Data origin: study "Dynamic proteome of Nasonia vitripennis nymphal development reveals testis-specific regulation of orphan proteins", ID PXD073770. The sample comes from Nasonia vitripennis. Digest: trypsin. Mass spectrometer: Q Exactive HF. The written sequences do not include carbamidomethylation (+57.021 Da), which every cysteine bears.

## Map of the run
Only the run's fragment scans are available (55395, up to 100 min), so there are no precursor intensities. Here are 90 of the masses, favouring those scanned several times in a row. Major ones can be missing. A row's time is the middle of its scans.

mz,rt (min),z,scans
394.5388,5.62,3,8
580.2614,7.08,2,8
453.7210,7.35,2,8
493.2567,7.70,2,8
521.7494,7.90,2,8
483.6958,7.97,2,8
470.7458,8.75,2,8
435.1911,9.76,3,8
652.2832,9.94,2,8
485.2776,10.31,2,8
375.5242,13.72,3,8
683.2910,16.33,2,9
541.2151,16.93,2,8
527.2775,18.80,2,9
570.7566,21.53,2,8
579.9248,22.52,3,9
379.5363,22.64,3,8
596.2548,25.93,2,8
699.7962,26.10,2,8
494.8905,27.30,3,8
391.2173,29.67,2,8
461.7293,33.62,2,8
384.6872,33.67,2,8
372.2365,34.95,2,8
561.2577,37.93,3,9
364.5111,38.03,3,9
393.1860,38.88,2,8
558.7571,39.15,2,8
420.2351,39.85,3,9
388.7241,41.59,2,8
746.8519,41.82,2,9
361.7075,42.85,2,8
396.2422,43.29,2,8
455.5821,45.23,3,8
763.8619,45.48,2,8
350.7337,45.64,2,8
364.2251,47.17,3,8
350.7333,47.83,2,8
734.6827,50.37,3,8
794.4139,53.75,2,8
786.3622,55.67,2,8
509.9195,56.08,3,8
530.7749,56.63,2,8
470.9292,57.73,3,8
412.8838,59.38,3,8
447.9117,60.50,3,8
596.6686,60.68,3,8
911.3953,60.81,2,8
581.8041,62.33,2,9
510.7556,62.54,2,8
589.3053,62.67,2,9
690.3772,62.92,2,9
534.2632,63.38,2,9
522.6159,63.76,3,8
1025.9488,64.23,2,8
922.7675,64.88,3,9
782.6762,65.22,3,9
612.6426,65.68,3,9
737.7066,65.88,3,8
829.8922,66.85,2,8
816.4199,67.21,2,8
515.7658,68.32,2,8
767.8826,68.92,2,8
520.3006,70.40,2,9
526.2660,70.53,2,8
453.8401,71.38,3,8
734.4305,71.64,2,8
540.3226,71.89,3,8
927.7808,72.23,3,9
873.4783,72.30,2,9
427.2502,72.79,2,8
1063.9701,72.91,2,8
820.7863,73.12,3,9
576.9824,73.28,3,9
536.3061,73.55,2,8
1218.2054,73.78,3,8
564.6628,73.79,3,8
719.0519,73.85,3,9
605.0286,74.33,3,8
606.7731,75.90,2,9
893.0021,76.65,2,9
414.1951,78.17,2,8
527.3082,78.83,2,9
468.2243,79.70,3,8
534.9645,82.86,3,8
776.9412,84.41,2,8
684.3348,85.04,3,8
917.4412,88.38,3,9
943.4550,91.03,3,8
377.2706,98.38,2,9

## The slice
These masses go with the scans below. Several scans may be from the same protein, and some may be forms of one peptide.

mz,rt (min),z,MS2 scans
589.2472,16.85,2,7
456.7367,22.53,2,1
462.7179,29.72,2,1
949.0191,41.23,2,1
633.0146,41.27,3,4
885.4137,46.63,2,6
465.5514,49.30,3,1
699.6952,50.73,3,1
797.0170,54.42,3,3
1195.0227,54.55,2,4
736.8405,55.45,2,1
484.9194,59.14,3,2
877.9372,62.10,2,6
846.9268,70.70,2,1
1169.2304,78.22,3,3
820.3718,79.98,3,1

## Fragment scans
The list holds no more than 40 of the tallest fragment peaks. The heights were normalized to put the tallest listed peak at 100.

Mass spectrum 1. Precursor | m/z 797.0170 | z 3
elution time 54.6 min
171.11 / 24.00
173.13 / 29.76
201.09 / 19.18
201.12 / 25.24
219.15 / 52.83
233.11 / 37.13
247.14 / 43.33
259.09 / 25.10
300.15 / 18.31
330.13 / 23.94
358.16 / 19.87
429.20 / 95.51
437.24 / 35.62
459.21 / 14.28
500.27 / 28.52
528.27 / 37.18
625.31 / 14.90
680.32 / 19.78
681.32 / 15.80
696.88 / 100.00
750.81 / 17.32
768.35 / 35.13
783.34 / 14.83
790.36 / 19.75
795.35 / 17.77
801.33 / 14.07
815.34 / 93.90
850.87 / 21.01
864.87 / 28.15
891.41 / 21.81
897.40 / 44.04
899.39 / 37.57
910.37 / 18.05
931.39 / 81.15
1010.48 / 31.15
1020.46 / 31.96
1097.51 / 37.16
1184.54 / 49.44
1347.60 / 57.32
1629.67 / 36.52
Possible sequences:
  VAEEVPPLEGGEDDASRM(ox)EEVD - probable, 90%
Source protein: Heat shock protein 83 (A0A7M7GKI1)
Matched peaks: 429.20 (b4), 931.39 (y17^2), 899.39 (y17-64^2), 528.27 (b5), 233.11 (y2), 437.24 (int. PPLE), 500.27 (a5), 171.11 (b2), 330.13 (int. AEE), 358.16 (int. EEV), 300.15 (b3), 625.31 (b6)

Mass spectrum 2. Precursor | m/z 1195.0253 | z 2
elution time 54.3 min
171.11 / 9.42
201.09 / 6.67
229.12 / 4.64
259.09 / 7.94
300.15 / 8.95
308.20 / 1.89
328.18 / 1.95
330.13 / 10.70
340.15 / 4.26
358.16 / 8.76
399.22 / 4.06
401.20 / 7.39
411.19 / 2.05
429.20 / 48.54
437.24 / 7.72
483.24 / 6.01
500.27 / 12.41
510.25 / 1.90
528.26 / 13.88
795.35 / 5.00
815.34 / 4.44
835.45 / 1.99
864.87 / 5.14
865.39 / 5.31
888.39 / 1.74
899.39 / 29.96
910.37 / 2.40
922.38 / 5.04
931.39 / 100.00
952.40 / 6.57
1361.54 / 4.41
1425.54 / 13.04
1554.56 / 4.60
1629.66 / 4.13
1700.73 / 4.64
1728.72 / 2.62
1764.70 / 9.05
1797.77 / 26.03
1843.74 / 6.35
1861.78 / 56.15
The same neutral mass as scan 1, at another charge and at about the same time. The peaks in common include that scan's b2, b3, b4, b5 and y17^2.
Possible sequences:
  VAEEVPPLEGGEDDASRM(ox)EEVD - probable, 90%
Source protein: Heat shock protein 83 (A0A7M7GKI1)
Matched peaks: 931.39 (y17^2), 1861.78 (y17), 429.20 (b4), 899.39 (y17-64^2), 1797.77 (y17-64), 528.26 (b5), 1425.54 (y13), 500.27 (a5), 330.13 (int. AEE), 171.11 (b2), 1764.70 (y16), 300.15 (b3), 358.16 (int. EEV), 259.09 (int. EE), 437.24 (int. PPLE), 401.20 (a4), 201.09 (int. AE), 952.40 (y8), 1843.74 (y17-18), 922.38 (y17-18^2), 1700.73 (y16-64), 229.12 (int. EV), 1554.56 (y14), 1361.54 (y13-64), 340.15 (int. EEV-18), 411.19 (b4-18), 835.45 (b8), 510.25 (b5-18), 308.20 (int. PPL), 888.39 (y8-64)

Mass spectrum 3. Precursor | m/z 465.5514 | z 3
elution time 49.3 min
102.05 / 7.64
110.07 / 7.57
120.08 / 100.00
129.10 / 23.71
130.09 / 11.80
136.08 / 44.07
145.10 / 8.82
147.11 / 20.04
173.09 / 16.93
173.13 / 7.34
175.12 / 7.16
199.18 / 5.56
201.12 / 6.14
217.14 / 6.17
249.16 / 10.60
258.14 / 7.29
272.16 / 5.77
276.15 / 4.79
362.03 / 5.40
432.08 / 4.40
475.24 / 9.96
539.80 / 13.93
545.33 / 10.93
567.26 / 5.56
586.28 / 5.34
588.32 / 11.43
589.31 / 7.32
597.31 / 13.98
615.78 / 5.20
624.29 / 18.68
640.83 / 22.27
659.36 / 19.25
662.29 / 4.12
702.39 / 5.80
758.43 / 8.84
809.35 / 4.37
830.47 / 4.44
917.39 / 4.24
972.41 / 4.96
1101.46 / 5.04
Possible sequences:
  FNDRFEFYEK - confident, 99%
Source protein: Ubiquitin carboxyl-terminal hydrolase 7 (A0A7M7R2D1)
Matched peaks: 120.08 (immonium F), 136.08 (immonium Y), 129.10 (y1-18), 147.11 (y1), 624.29 (y9^2), 130.09 (y1-17), 102.05 (immonium E), 258.14 (y2-18), 567.26 (y8^2), 586.28 (y4), 615.78 (y9-17^2), 1101.46 (b8-18), 276.15 (y2), 809.35 (b6)

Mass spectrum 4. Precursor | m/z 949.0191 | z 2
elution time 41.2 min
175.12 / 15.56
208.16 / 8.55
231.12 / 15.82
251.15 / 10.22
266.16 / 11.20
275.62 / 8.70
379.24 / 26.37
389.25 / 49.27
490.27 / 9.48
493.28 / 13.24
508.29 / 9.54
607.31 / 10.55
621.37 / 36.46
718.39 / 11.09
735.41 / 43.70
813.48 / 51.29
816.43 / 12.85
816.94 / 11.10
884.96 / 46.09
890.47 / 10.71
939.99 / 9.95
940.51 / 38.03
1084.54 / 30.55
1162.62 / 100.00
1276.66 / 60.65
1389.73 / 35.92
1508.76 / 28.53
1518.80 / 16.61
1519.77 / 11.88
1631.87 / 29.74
Possible sequences:
  KHLEINPDHPVIDTLR - confident, 99%
Source protein: Heat shock protein 83 (A0A7M7GKI1)
Matched peaks: 1162.62 (y10), 1276.66 (y11), 813.48 (y7), 389.25 (y3), 884.96 (y15^2), 735.41 (b6), 940.51 (parent-17^2), 621.37 (b5), 1389.73 (y12), 1084.54 (b9), 1631.87 (y14), 1508.76 (b13), 379.24 (b3), 1518.80 (y13), 175.12 (y1), 493.28 (int. HLEI), 816.43 (y14^2), 266.16 (b2), 718.39 (b6-17), 251.15 (int. HL), 939.99 (parent-18^2), 508.29 (b4), 490.27 (b4-18)

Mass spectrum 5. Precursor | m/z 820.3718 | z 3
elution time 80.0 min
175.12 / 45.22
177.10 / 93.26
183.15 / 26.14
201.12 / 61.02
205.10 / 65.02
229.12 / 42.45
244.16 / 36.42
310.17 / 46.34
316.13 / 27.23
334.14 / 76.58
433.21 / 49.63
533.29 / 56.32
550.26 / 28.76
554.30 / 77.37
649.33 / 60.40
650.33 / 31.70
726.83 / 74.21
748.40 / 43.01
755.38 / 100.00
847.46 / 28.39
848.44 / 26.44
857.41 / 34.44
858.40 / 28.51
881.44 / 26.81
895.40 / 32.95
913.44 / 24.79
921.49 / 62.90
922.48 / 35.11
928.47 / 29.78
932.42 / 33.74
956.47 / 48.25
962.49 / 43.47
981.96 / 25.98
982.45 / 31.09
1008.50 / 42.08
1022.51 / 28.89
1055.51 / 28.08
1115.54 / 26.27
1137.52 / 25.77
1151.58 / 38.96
Possible sequences:
  GFEVVYMTEPIDEYVVQQM(ox)K with a potassium ion in place of a proton (+37.956 Da) (unlocalised) - possible, 40%
Source protein: Heat shock protein 83 (A0A7M7GKI1), if the peptide is right
Matched peaks: 177.10 (a2), 334.14 (b3), 205.10 (b2), 649.33 (y5), 433.21 (b4), 748.40 (y6), 550.26 (y4), 847.46 (y7-64), 316.13 (b3-18), 1137.52 (y9-18)

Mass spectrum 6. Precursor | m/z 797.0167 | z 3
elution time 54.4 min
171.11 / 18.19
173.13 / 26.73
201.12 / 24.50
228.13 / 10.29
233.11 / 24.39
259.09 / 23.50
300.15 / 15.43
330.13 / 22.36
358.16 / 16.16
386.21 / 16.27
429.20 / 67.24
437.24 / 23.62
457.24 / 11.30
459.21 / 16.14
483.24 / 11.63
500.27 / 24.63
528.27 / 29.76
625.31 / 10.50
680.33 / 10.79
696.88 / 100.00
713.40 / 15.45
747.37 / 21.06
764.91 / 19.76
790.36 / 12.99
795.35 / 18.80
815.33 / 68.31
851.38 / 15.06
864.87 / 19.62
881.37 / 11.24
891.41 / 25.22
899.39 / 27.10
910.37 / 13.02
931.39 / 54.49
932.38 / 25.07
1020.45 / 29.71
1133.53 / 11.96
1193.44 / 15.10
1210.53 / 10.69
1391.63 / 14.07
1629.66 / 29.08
The same precursor as scan 1 and at about the same time. Shared peaks include scan 1's b2, b3, b4, b5, b6, y2 and y17^2.
Possible sequences:
  VAEEVPPLEGGEDDASRM(ox)EEVD - probable, 90%
Source protein: Heat shock protein 83 (A0A7M7GKI1)
Matched peaks: 429.20 (b4), 931.39 (y17^2), 528.27 (b5), 899.39 (y17-64^2), 500.27 (a5), 233.11 (y2), 437.24 (int. PPLE), 330.13 (int. AEE), 171.11 (b2), 358.16 (int. EEV), 300.15 (b3), 625.31 (b6)

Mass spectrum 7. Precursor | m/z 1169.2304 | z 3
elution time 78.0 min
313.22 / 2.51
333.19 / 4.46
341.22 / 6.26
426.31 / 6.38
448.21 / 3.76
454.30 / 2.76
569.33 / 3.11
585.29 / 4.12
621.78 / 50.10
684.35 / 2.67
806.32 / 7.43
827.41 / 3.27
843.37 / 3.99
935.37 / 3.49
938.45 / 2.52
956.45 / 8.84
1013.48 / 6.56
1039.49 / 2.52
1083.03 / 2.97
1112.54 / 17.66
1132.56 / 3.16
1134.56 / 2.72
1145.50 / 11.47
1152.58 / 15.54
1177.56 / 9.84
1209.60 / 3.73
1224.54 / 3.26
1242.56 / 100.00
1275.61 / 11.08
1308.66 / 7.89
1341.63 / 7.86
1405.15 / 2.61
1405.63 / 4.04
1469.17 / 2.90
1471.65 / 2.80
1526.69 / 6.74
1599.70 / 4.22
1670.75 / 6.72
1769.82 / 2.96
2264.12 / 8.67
Possible sequences:
  LGLGIDEEEPVPEETKVAEEVPPLEGGEDDASR - confident, 99%
Source protein: Heat shock protein 83 (A0A7M7GKI1)
Matched peaks: 1242.56 (y12), 621.78 (y12^2), 1152.58 (b11), 1145.50 (y11), 1275.61 (y24^2), 1177.56 (y22^2), 956.45 (b9), 2264.12 (b21), 1341.63 (y13), 806.32 (y8), 1526.69 (y28^2), 1670.75 (y16), 426.31 (a5), 341.22 (b4), 333.19 (y3), 1599.70 (y15), 585.29 (int. PEETK), 448.21 (y4), 935.37 (y9), 827.41 (b8), 1224.54 (y12-18), 1132.56 (b21^2), 569.33 (b6), 1083.03 (b20^2), 1769.82 (y17), 1469.17 (y27^2), 454.30 (b5), 1134.56 (b11-18), 684.35 (int. PEETKV), 938.45 (b9-18), 313.22 (a4)

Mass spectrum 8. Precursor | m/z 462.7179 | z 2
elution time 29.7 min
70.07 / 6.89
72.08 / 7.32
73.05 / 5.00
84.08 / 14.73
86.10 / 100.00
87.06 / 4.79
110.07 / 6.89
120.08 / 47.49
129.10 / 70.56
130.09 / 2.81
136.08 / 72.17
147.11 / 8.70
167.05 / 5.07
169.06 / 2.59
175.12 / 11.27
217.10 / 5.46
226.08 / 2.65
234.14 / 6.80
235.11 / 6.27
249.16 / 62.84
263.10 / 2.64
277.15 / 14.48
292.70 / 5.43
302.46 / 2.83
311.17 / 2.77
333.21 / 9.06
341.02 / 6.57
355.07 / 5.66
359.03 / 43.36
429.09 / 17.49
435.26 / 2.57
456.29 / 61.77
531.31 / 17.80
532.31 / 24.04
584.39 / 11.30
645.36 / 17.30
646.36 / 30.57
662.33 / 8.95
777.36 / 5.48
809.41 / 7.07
Possible sequences:
  FDDDVVSK - probable, 90%
Source protein: Ubiquitin carboxyl-terminal hydrolase 7 (A0A7M7R2D1)
Matched peaks: 129.10 (y1-18), 120.08 (immonium F), 84.08 (immonium K-17), 333.21 (y3), 662.33 (y6), 147.11 (y1), 72.08 (immonium V), 234.14 (y2), 235.11 (a2), 777.36 (y7), 130.09 (y1-17), 263.10 (b2)

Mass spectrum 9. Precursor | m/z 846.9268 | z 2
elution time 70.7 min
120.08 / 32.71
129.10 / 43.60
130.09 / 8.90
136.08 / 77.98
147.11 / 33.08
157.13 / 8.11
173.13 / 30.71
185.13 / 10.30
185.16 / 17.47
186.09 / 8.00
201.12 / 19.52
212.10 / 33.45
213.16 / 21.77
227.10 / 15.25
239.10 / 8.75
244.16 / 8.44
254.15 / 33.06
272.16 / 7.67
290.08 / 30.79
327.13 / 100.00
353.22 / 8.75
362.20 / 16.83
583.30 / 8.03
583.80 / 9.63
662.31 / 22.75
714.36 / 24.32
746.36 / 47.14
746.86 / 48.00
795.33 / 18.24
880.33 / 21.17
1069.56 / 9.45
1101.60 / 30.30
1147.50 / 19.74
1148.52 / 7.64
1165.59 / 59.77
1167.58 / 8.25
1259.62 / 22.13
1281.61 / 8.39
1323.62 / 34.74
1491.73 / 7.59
Possible sequences:
  TVPNDPGFLM(ox)ELSQK picked at isotope +1 - possible, 60%
Source protein: Ubiquitin carboxyl-terminal hydrolase 7 (A0A7M7R2D1), if the peptide is right
Matched peaks: 327.13 (int. PND), 1165.59 (y10), 746.86 (y13^2+i), 746.36 (y13^2), 129.10 (y1-18), 147.11 (y1), 120.08 (immonium F), 173.13 (a2), 714.36 (y13-64^2), 201.12 (b2), 362.20 (y3), 583.80 (y10^2+i), 130.09 (y1-17), 583.30 (y10^2)

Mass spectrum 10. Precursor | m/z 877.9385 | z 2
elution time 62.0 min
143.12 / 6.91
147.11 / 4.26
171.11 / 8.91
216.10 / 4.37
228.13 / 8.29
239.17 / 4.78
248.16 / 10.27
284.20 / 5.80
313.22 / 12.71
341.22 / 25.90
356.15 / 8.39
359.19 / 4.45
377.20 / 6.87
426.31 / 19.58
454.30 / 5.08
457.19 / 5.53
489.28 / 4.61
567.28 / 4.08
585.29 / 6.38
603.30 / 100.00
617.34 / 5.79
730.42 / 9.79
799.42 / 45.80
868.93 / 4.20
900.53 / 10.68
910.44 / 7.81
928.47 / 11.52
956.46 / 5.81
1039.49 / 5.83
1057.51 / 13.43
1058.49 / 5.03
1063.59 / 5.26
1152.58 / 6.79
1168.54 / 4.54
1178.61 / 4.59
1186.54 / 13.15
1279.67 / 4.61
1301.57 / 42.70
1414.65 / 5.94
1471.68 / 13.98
Against scan 7, this peptide measures about 1750.81 Da lighter. Shared peaks include scan 7's b4, b5, b9 and b11.
Possible sequences:
  LGLGIDEEEPVPEETK - confident, 99%
Source protein: Heat shock protein 83 (A0A7M7GKI1)
Matched peaks: 603.30 (y5), 799.42 (y7), 1301.57 (y11), 341.22 (b4), 426.31 (a5), 1471.68 (y13), 1057.51 (y9), 1186.54 (y10), 313.22 (a4), 928.47 (y8), 248.16 (y2), 171.11 (b2), 356.15 (int. EEP), 228.13 (int. GLG), 910.44 (y8-18), 143.12 (a2), 377.20 (y3), 1152.58 (b11), 585.29 (y5-18), 1414.65 (y12), 1039.49 (y9-18), 956.46 (b9), 284.20 (b3), 457.19 (int. PEET), 454.30 (b5), 1168.54 (y10-18), 359.19 (y3-18), 147.11 (y1), 868.93 (parent-18^2)

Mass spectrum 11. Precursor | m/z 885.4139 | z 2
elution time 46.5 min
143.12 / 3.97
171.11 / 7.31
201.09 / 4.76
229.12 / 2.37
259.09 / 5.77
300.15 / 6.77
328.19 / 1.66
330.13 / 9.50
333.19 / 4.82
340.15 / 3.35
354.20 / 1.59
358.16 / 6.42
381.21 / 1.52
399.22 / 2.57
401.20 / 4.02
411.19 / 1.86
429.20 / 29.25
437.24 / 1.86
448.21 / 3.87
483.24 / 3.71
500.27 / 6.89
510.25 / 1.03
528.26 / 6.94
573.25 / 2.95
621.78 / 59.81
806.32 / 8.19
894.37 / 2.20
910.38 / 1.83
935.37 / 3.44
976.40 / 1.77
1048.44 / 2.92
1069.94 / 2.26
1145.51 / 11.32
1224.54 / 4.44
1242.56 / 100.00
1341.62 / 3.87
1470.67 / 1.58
Against scan 7, the neutral mass is about 1735.86 Da lighter. Recurring here: scan 7's y3, y4, y8, y9, y11, y12, y12^2 and y13. Shifted by that mass: that scan's b21 to 528.26 (b5 here).
Possible sequences:
  VAEEVPPLEGGEDDASR - confident, 99%
Source protein: Heat shock protein 83 (A0A7M7GKI1)
Matched peaks: 1242.56 (y12), 621.78 (y12^2), 429.20 (b4), 1145.51 (y11), 330.13 (int. AEE), 806.32 (y8), 171.11 (b2), 528.26 (b5), 500.27 (a5), 300.15 (b3), 358.16 (int. EEV), 259.09 (int. EE), 333.19 (y3), 201.09 (int. AE), 1224.54 (y12-18), 401.20 (a4), 143.12 (a2), 448.21 (y4), 1341.62 (y13), 935.37 (y9), 340.15 (int. EEV-18), 573.25 (y11^2), 1048.44 (y10), 229.12 (int. EV), 411.19 (b4-18), 437.24 (int. PPLE), 1470.67 (y14), 510.25 (b5-18)

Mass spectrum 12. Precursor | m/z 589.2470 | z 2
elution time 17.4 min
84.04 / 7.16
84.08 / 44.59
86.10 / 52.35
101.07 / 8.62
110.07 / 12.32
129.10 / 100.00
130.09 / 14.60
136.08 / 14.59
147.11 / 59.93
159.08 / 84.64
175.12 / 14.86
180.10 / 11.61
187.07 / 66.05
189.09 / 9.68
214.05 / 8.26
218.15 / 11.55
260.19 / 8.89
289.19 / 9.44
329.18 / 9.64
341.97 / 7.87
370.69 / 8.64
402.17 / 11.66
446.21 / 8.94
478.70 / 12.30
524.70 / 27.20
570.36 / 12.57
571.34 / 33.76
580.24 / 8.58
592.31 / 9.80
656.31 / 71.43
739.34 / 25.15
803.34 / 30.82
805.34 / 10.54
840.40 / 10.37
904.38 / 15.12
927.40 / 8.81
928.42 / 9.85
Possible sequences:
  DASTM(ox)GYM(ox)AAK - confident, 99%
Source protein: Heat shock protein 83 (A0A7M7GKI1)
Matched peaks: 129.10 (y1-18), 159.08 (a2), 656.31 (y6), 187.07 (b2), 147.11 (y1), 84.08 (immonium K-17), 803.34 (y7), 739.34 (y7-64), 904.38 (y8), 130.09 (y1-17), 136.08 (immonium Y), 402.17 (y7^2), 218.15 (y2), 592.31 (y6-64), 189.09 (int. ST), 289.19 (y3), 580.24 (parent-18^2)

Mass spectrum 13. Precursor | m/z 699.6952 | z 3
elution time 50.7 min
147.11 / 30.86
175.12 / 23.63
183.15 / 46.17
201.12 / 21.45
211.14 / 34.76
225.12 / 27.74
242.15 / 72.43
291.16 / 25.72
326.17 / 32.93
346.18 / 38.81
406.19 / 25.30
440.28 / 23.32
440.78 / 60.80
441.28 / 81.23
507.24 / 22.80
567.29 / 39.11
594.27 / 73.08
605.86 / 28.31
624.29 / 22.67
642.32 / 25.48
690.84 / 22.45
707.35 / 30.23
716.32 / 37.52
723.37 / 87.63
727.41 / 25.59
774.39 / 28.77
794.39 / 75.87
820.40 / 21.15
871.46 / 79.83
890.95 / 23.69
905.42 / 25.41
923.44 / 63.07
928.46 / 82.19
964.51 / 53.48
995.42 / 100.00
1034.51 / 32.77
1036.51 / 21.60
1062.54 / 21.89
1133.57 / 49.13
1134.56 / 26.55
Possible sequences:
  LQPGPKEDVPLESLSTN(deam)GSK - confident, 98%
Source protein: Ubiquitin carboxyl-terminal hydrolase 7 (A0A7M7R2D1)
Matched peaks: 928.46 (y18^2), 794.39 (y8), 594.27 (y6), 242.15 (b2), 923.44 (y9), 964.51 (b9), 1133.57 (y11), 183.15 (int. PL-28), 567.29 (y11^2), 211.14 (int. PL), 147.11 (y1), 707.35 (y7), 225.12 (b2-17), 291.16 (y3), 905.42 (y9-18), 406.19 (y4), 507.24 (y5), 624.29 (int. PGPKED), 1036.51 (y10), 201.12 (int. SL)

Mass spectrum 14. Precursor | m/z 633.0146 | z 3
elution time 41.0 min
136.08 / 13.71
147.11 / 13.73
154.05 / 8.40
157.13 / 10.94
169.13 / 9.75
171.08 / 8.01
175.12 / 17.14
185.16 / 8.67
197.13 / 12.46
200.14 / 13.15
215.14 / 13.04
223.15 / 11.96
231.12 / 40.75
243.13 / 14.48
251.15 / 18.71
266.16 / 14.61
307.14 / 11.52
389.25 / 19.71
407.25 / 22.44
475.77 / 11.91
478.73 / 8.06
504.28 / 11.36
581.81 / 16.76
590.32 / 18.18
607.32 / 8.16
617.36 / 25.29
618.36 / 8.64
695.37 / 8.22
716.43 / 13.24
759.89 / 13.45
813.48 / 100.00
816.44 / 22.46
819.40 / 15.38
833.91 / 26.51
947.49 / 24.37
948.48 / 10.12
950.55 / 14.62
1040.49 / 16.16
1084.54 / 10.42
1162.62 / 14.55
The same neutral mass as scan 4, in a different charge state and at about the same time. Shared peaks include scan 4's b2, b9, y1, y3, y7, y10 and y14^2.
Possible sequences:
  KHLEINPDHPVIDTLR - confident, 99%
Source protein: Heat shock protein 83 (A0A7M7GKI1)
Matched peaks: 813.48 (y7), 617.36 (y5), 947.49 (b8), 816.44 (y14^2), 407.25 (y7^2), 389.25 (y3), 251.15 (int. HL), 590.32 (y15^3), 175.12 (y1), 581.81 (y10^2), 950.55 (y8), 266.16 (b2), 1162.62 (y10), 243.13 (int. LE), 759.89 (y13^2), 716.43 (y6), 215.14 (int. TL), 197.13 (int. PV), 223.15 (int. HL-28), 475.77 (y8^2), 504.28 (y4), 1084.54 (b9), 169.13 (int. PV-28), 695.37 (y12^2)

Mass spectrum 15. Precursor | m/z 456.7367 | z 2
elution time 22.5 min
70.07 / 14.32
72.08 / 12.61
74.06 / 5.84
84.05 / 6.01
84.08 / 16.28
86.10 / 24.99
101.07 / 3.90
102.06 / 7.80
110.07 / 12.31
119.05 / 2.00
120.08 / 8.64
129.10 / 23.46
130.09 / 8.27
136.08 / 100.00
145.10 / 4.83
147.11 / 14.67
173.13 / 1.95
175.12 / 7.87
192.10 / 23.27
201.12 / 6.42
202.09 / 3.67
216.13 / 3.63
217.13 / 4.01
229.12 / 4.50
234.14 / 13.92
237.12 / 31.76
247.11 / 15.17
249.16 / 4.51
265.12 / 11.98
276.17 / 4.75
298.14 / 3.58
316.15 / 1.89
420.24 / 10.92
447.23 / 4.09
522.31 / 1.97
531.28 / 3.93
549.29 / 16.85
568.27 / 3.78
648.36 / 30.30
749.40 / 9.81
Possible sequences:
  YTVESVSK - confident, 99%
Source protein: Ubiquitin carboxyl-terminal hydrolase 7 (A0A7M7R2D1)
Matched peaks: 136.08 (immonium Y), 237.12 (a2), 648.36 (y6), 129.10 (y1-18), 549.29 (y5), 84.08 (immonium K-17), 247.11 (b2-18), 147.11 (y1), 234.14 (y2), 72.08 (immonium V), 265.12 (b2), 420.24 (y4), 749.40 (y7), 130.09 (y1-17), 102.06 (immonium E), 201.12 (int. TV), 84.05 (immonium E-18), 74.06 (immonium T), 229.12 (int. VE), 531.28 (y5-18), 216.13 (y2-18), 298.14 (int. VES-18), 173.13 (int. TV-28), 316.15 (int. VES)

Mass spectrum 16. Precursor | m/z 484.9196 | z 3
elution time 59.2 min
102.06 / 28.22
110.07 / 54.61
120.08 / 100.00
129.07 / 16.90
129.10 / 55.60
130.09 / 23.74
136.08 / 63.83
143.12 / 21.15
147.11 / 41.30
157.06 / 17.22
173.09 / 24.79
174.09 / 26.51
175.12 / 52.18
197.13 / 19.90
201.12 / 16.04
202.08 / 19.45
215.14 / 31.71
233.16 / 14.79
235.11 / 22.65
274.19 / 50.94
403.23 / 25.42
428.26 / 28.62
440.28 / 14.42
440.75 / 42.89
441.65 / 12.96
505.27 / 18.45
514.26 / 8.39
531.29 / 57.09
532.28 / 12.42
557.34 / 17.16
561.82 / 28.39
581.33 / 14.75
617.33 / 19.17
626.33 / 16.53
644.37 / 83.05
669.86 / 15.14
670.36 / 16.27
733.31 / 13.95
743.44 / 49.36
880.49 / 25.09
Possible sequences:
  NSELEHVLQEVR - confident, 99%
Source protein: Ubiquitin carboxyl-terminal hydrolase 7 (A0A7M7R2D1)
Matched peaks: 644.37 (y5), 531.29 (y4), 110.07 (immonium H), 175.12 (y1), 274.19 (y2), 743.44 (y6), 440.75 (y7^2), 561.82 (y9^2), 102.06 (immonium E), 174.09 (a2), 403.23 (y3), 880.49 (y7), 202.08 (b2), 617.33 (y10-18^2), 505.27 (y8^2), 626.33 (y10^2), 670.36 (y11^2+i), 669.86 (y11^2), 514.26 (y4-17)

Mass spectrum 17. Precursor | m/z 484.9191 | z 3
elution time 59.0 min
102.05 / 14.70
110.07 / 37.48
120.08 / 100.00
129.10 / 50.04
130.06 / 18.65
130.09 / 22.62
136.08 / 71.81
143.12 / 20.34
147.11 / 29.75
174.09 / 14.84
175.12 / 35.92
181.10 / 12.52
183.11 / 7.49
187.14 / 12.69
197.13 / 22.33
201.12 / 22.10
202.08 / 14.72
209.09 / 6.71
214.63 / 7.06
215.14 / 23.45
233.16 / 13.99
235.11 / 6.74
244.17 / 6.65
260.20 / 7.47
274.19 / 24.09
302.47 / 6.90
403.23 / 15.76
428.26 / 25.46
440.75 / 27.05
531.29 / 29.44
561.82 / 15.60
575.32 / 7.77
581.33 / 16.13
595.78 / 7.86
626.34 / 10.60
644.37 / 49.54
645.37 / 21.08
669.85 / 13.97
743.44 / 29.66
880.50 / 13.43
Same precursor as scan 16 and at about the same time. Shared peaks include that scan's y4, y5, y6, y7, y7^2, y9^2, y10^2 and y11^2.
Possible sequences:
  NSELEHVLQEVR - confident, 99%
Source protein: Ubiquitin carboxyl-terminal hydrolase 7 (A0A7M7R2D1)
Matched peaks: 644.37 (y5), 110.07 (immonium H), 175.12 (y1), 743.44 (y6), 531.29 (y4), 440.75 (y7^2), 274.19 (y2), 403.23 (y3), 561.82 (y9^2), 174.09 (a2), 202.08 (b2), 102.05 (immonium E), 669.85 (y11^2), 880.50 (y7), 626.34 (y10^2)

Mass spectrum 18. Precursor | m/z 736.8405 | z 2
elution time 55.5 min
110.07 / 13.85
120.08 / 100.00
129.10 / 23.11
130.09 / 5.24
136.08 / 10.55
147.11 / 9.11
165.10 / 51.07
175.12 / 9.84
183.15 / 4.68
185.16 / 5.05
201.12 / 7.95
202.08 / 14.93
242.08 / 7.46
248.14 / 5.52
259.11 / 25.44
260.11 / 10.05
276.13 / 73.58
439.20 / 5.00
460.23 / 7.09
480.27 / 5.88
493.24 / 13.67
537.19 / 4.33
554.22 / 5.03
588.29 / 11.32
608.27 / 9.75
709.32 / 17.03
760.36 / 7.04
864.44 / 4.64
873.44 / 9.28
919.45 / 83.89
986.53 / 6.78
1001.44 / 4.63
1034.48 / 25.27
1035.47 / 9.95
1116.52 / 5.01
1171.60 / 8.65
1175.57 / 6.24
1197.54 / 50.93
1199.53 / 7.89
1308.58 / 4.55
Possible sequences:
  FQYDPITDCSVK - confident, 99%
Source protein: Ubiquitin carboxyl-terminal hydrolase 7 (A0A7M7R2D1)
Matched peaks: 120.08 (immonium F), 919.45 (y8), 276.13 (b2), 1197.54 (y10), 259.11 (b2-17), 1034.48 (y9), 129.10 (y1-18), 709.32 (y6), 493.24 (y4), 136.08 (immonium Y), 608.27 (y5), 147.11 (y1), 460.23 (y8^2), 248.14 (a2), 130.09 (y1-17), 554.22 (b4), 439.20 (b3), 537.19 (b4-17)
Probably mixed in: SNVGQLLQENVDR, 2+, precursor 736.38. Ions: 175.12 (y1), 202.08 (b2), 760.36 (y6), 873.44 (y7), 986.53 (y8), 1171.60 (y10)

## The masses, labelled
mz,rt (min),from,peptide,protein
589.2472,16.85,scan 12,DASTM(ox)GYM(ox)AAK,Heat shock protein 83 (A0A7M7GKI1)
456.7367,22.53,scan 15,YTVESVSK,Ubiquitin carboxyl-terminal hydrolase 7 (A0A7M7R2D1)
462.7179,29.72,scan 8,FDDDVVSK,Ubiquitin carboxyl-terminal hydrolase 7 (A0A7M7R2D1)
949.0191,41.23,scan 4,KHLEINPDHPVIDTLR,Heat shock protein 83 (A0A7M7GKI1)
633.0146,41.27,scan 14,KHLEINPDHPVIDTLR,Heat shock protein 83 (A0A7M7GKI1)
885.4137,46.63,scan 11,VAEEVPPLEGGEDDASR,Heat shock protein 83 (A0A7M7GKI1)
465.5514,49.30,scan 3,FNDRFEFYEK,Ubiquitin carboxyl-terminal hydrolase 7 (A0A7M7R2D1)
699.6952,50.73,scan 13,LQPGPKEDVPLESLSTN(deam)GSK,Ubiquitin carboxyl-terminal hydrolase 7 (A0A7M7R2D1)
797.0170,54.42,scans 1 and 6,VAEEVPPLEGGEDDASRM(ox)EEVD,Heat shock protein 83 (A0A7M7GKI1)
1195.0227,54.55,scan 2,VAEEVPPLEGGEDDASRM(ox)EEVD,Heat shock protein 83 (A0A7M7GKI1)
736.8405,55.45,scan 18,FQYDPITDCSVK,Ubiquitin carboxyl-terminal hydrolase 7 (A0A7M7R2D1)
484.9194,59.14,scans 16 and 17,NSELEHVLQEVR,Ubiquitin carboxyl-terminal hydrolase 7 (A0A7M7R2D1)
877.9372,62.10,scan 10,LGLGIDEEEPVPEETK,Heat shock protein 83 (A0A7M7GKI1)
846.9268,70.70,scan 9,TVPNDPGFLM(ox)ELSQK picked at isotope +1 (uncertain),"Ubiquitin carboxyl-terminal hydrolase 7 (A0A7M7R2D1), if the peptide is right"
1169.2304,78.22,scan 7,LGLGIDEEEPVPEETKVAEEVPPLEGGEDDASR,Heat shock protein 83 (A0A7M7GKI1)
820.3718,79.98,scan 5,GFEVVYMTEPIDEYVVQQM(ox)K with a potassium ion in place of a proton (+37.956 Da); the site is not settled (only a guess),"Heat shock protein 83 (A0A7M7GKI1), if the peptide is right"

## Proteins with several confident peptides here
- Scans 1, 2, 4, 6, 7, 10, 11, 12 and 14: 6 peptides of Heat shock protein 83 (A0A7M7GKI1). These scans cover residues 613-639 and 686-723 of its 723 residues. Scan 5 may belong here too.
- Scans 3, 8, 13, 15, 16, 17 and 18: 6 peptides of Ubiquitin carboxyl-terminal hydrolase 7 (A0A7M7R2D1). These scans cover residues 70-77, 408-429, 479-486, 522-533 and 948-967 of its 1109 residues. Scan 9 may belong here too.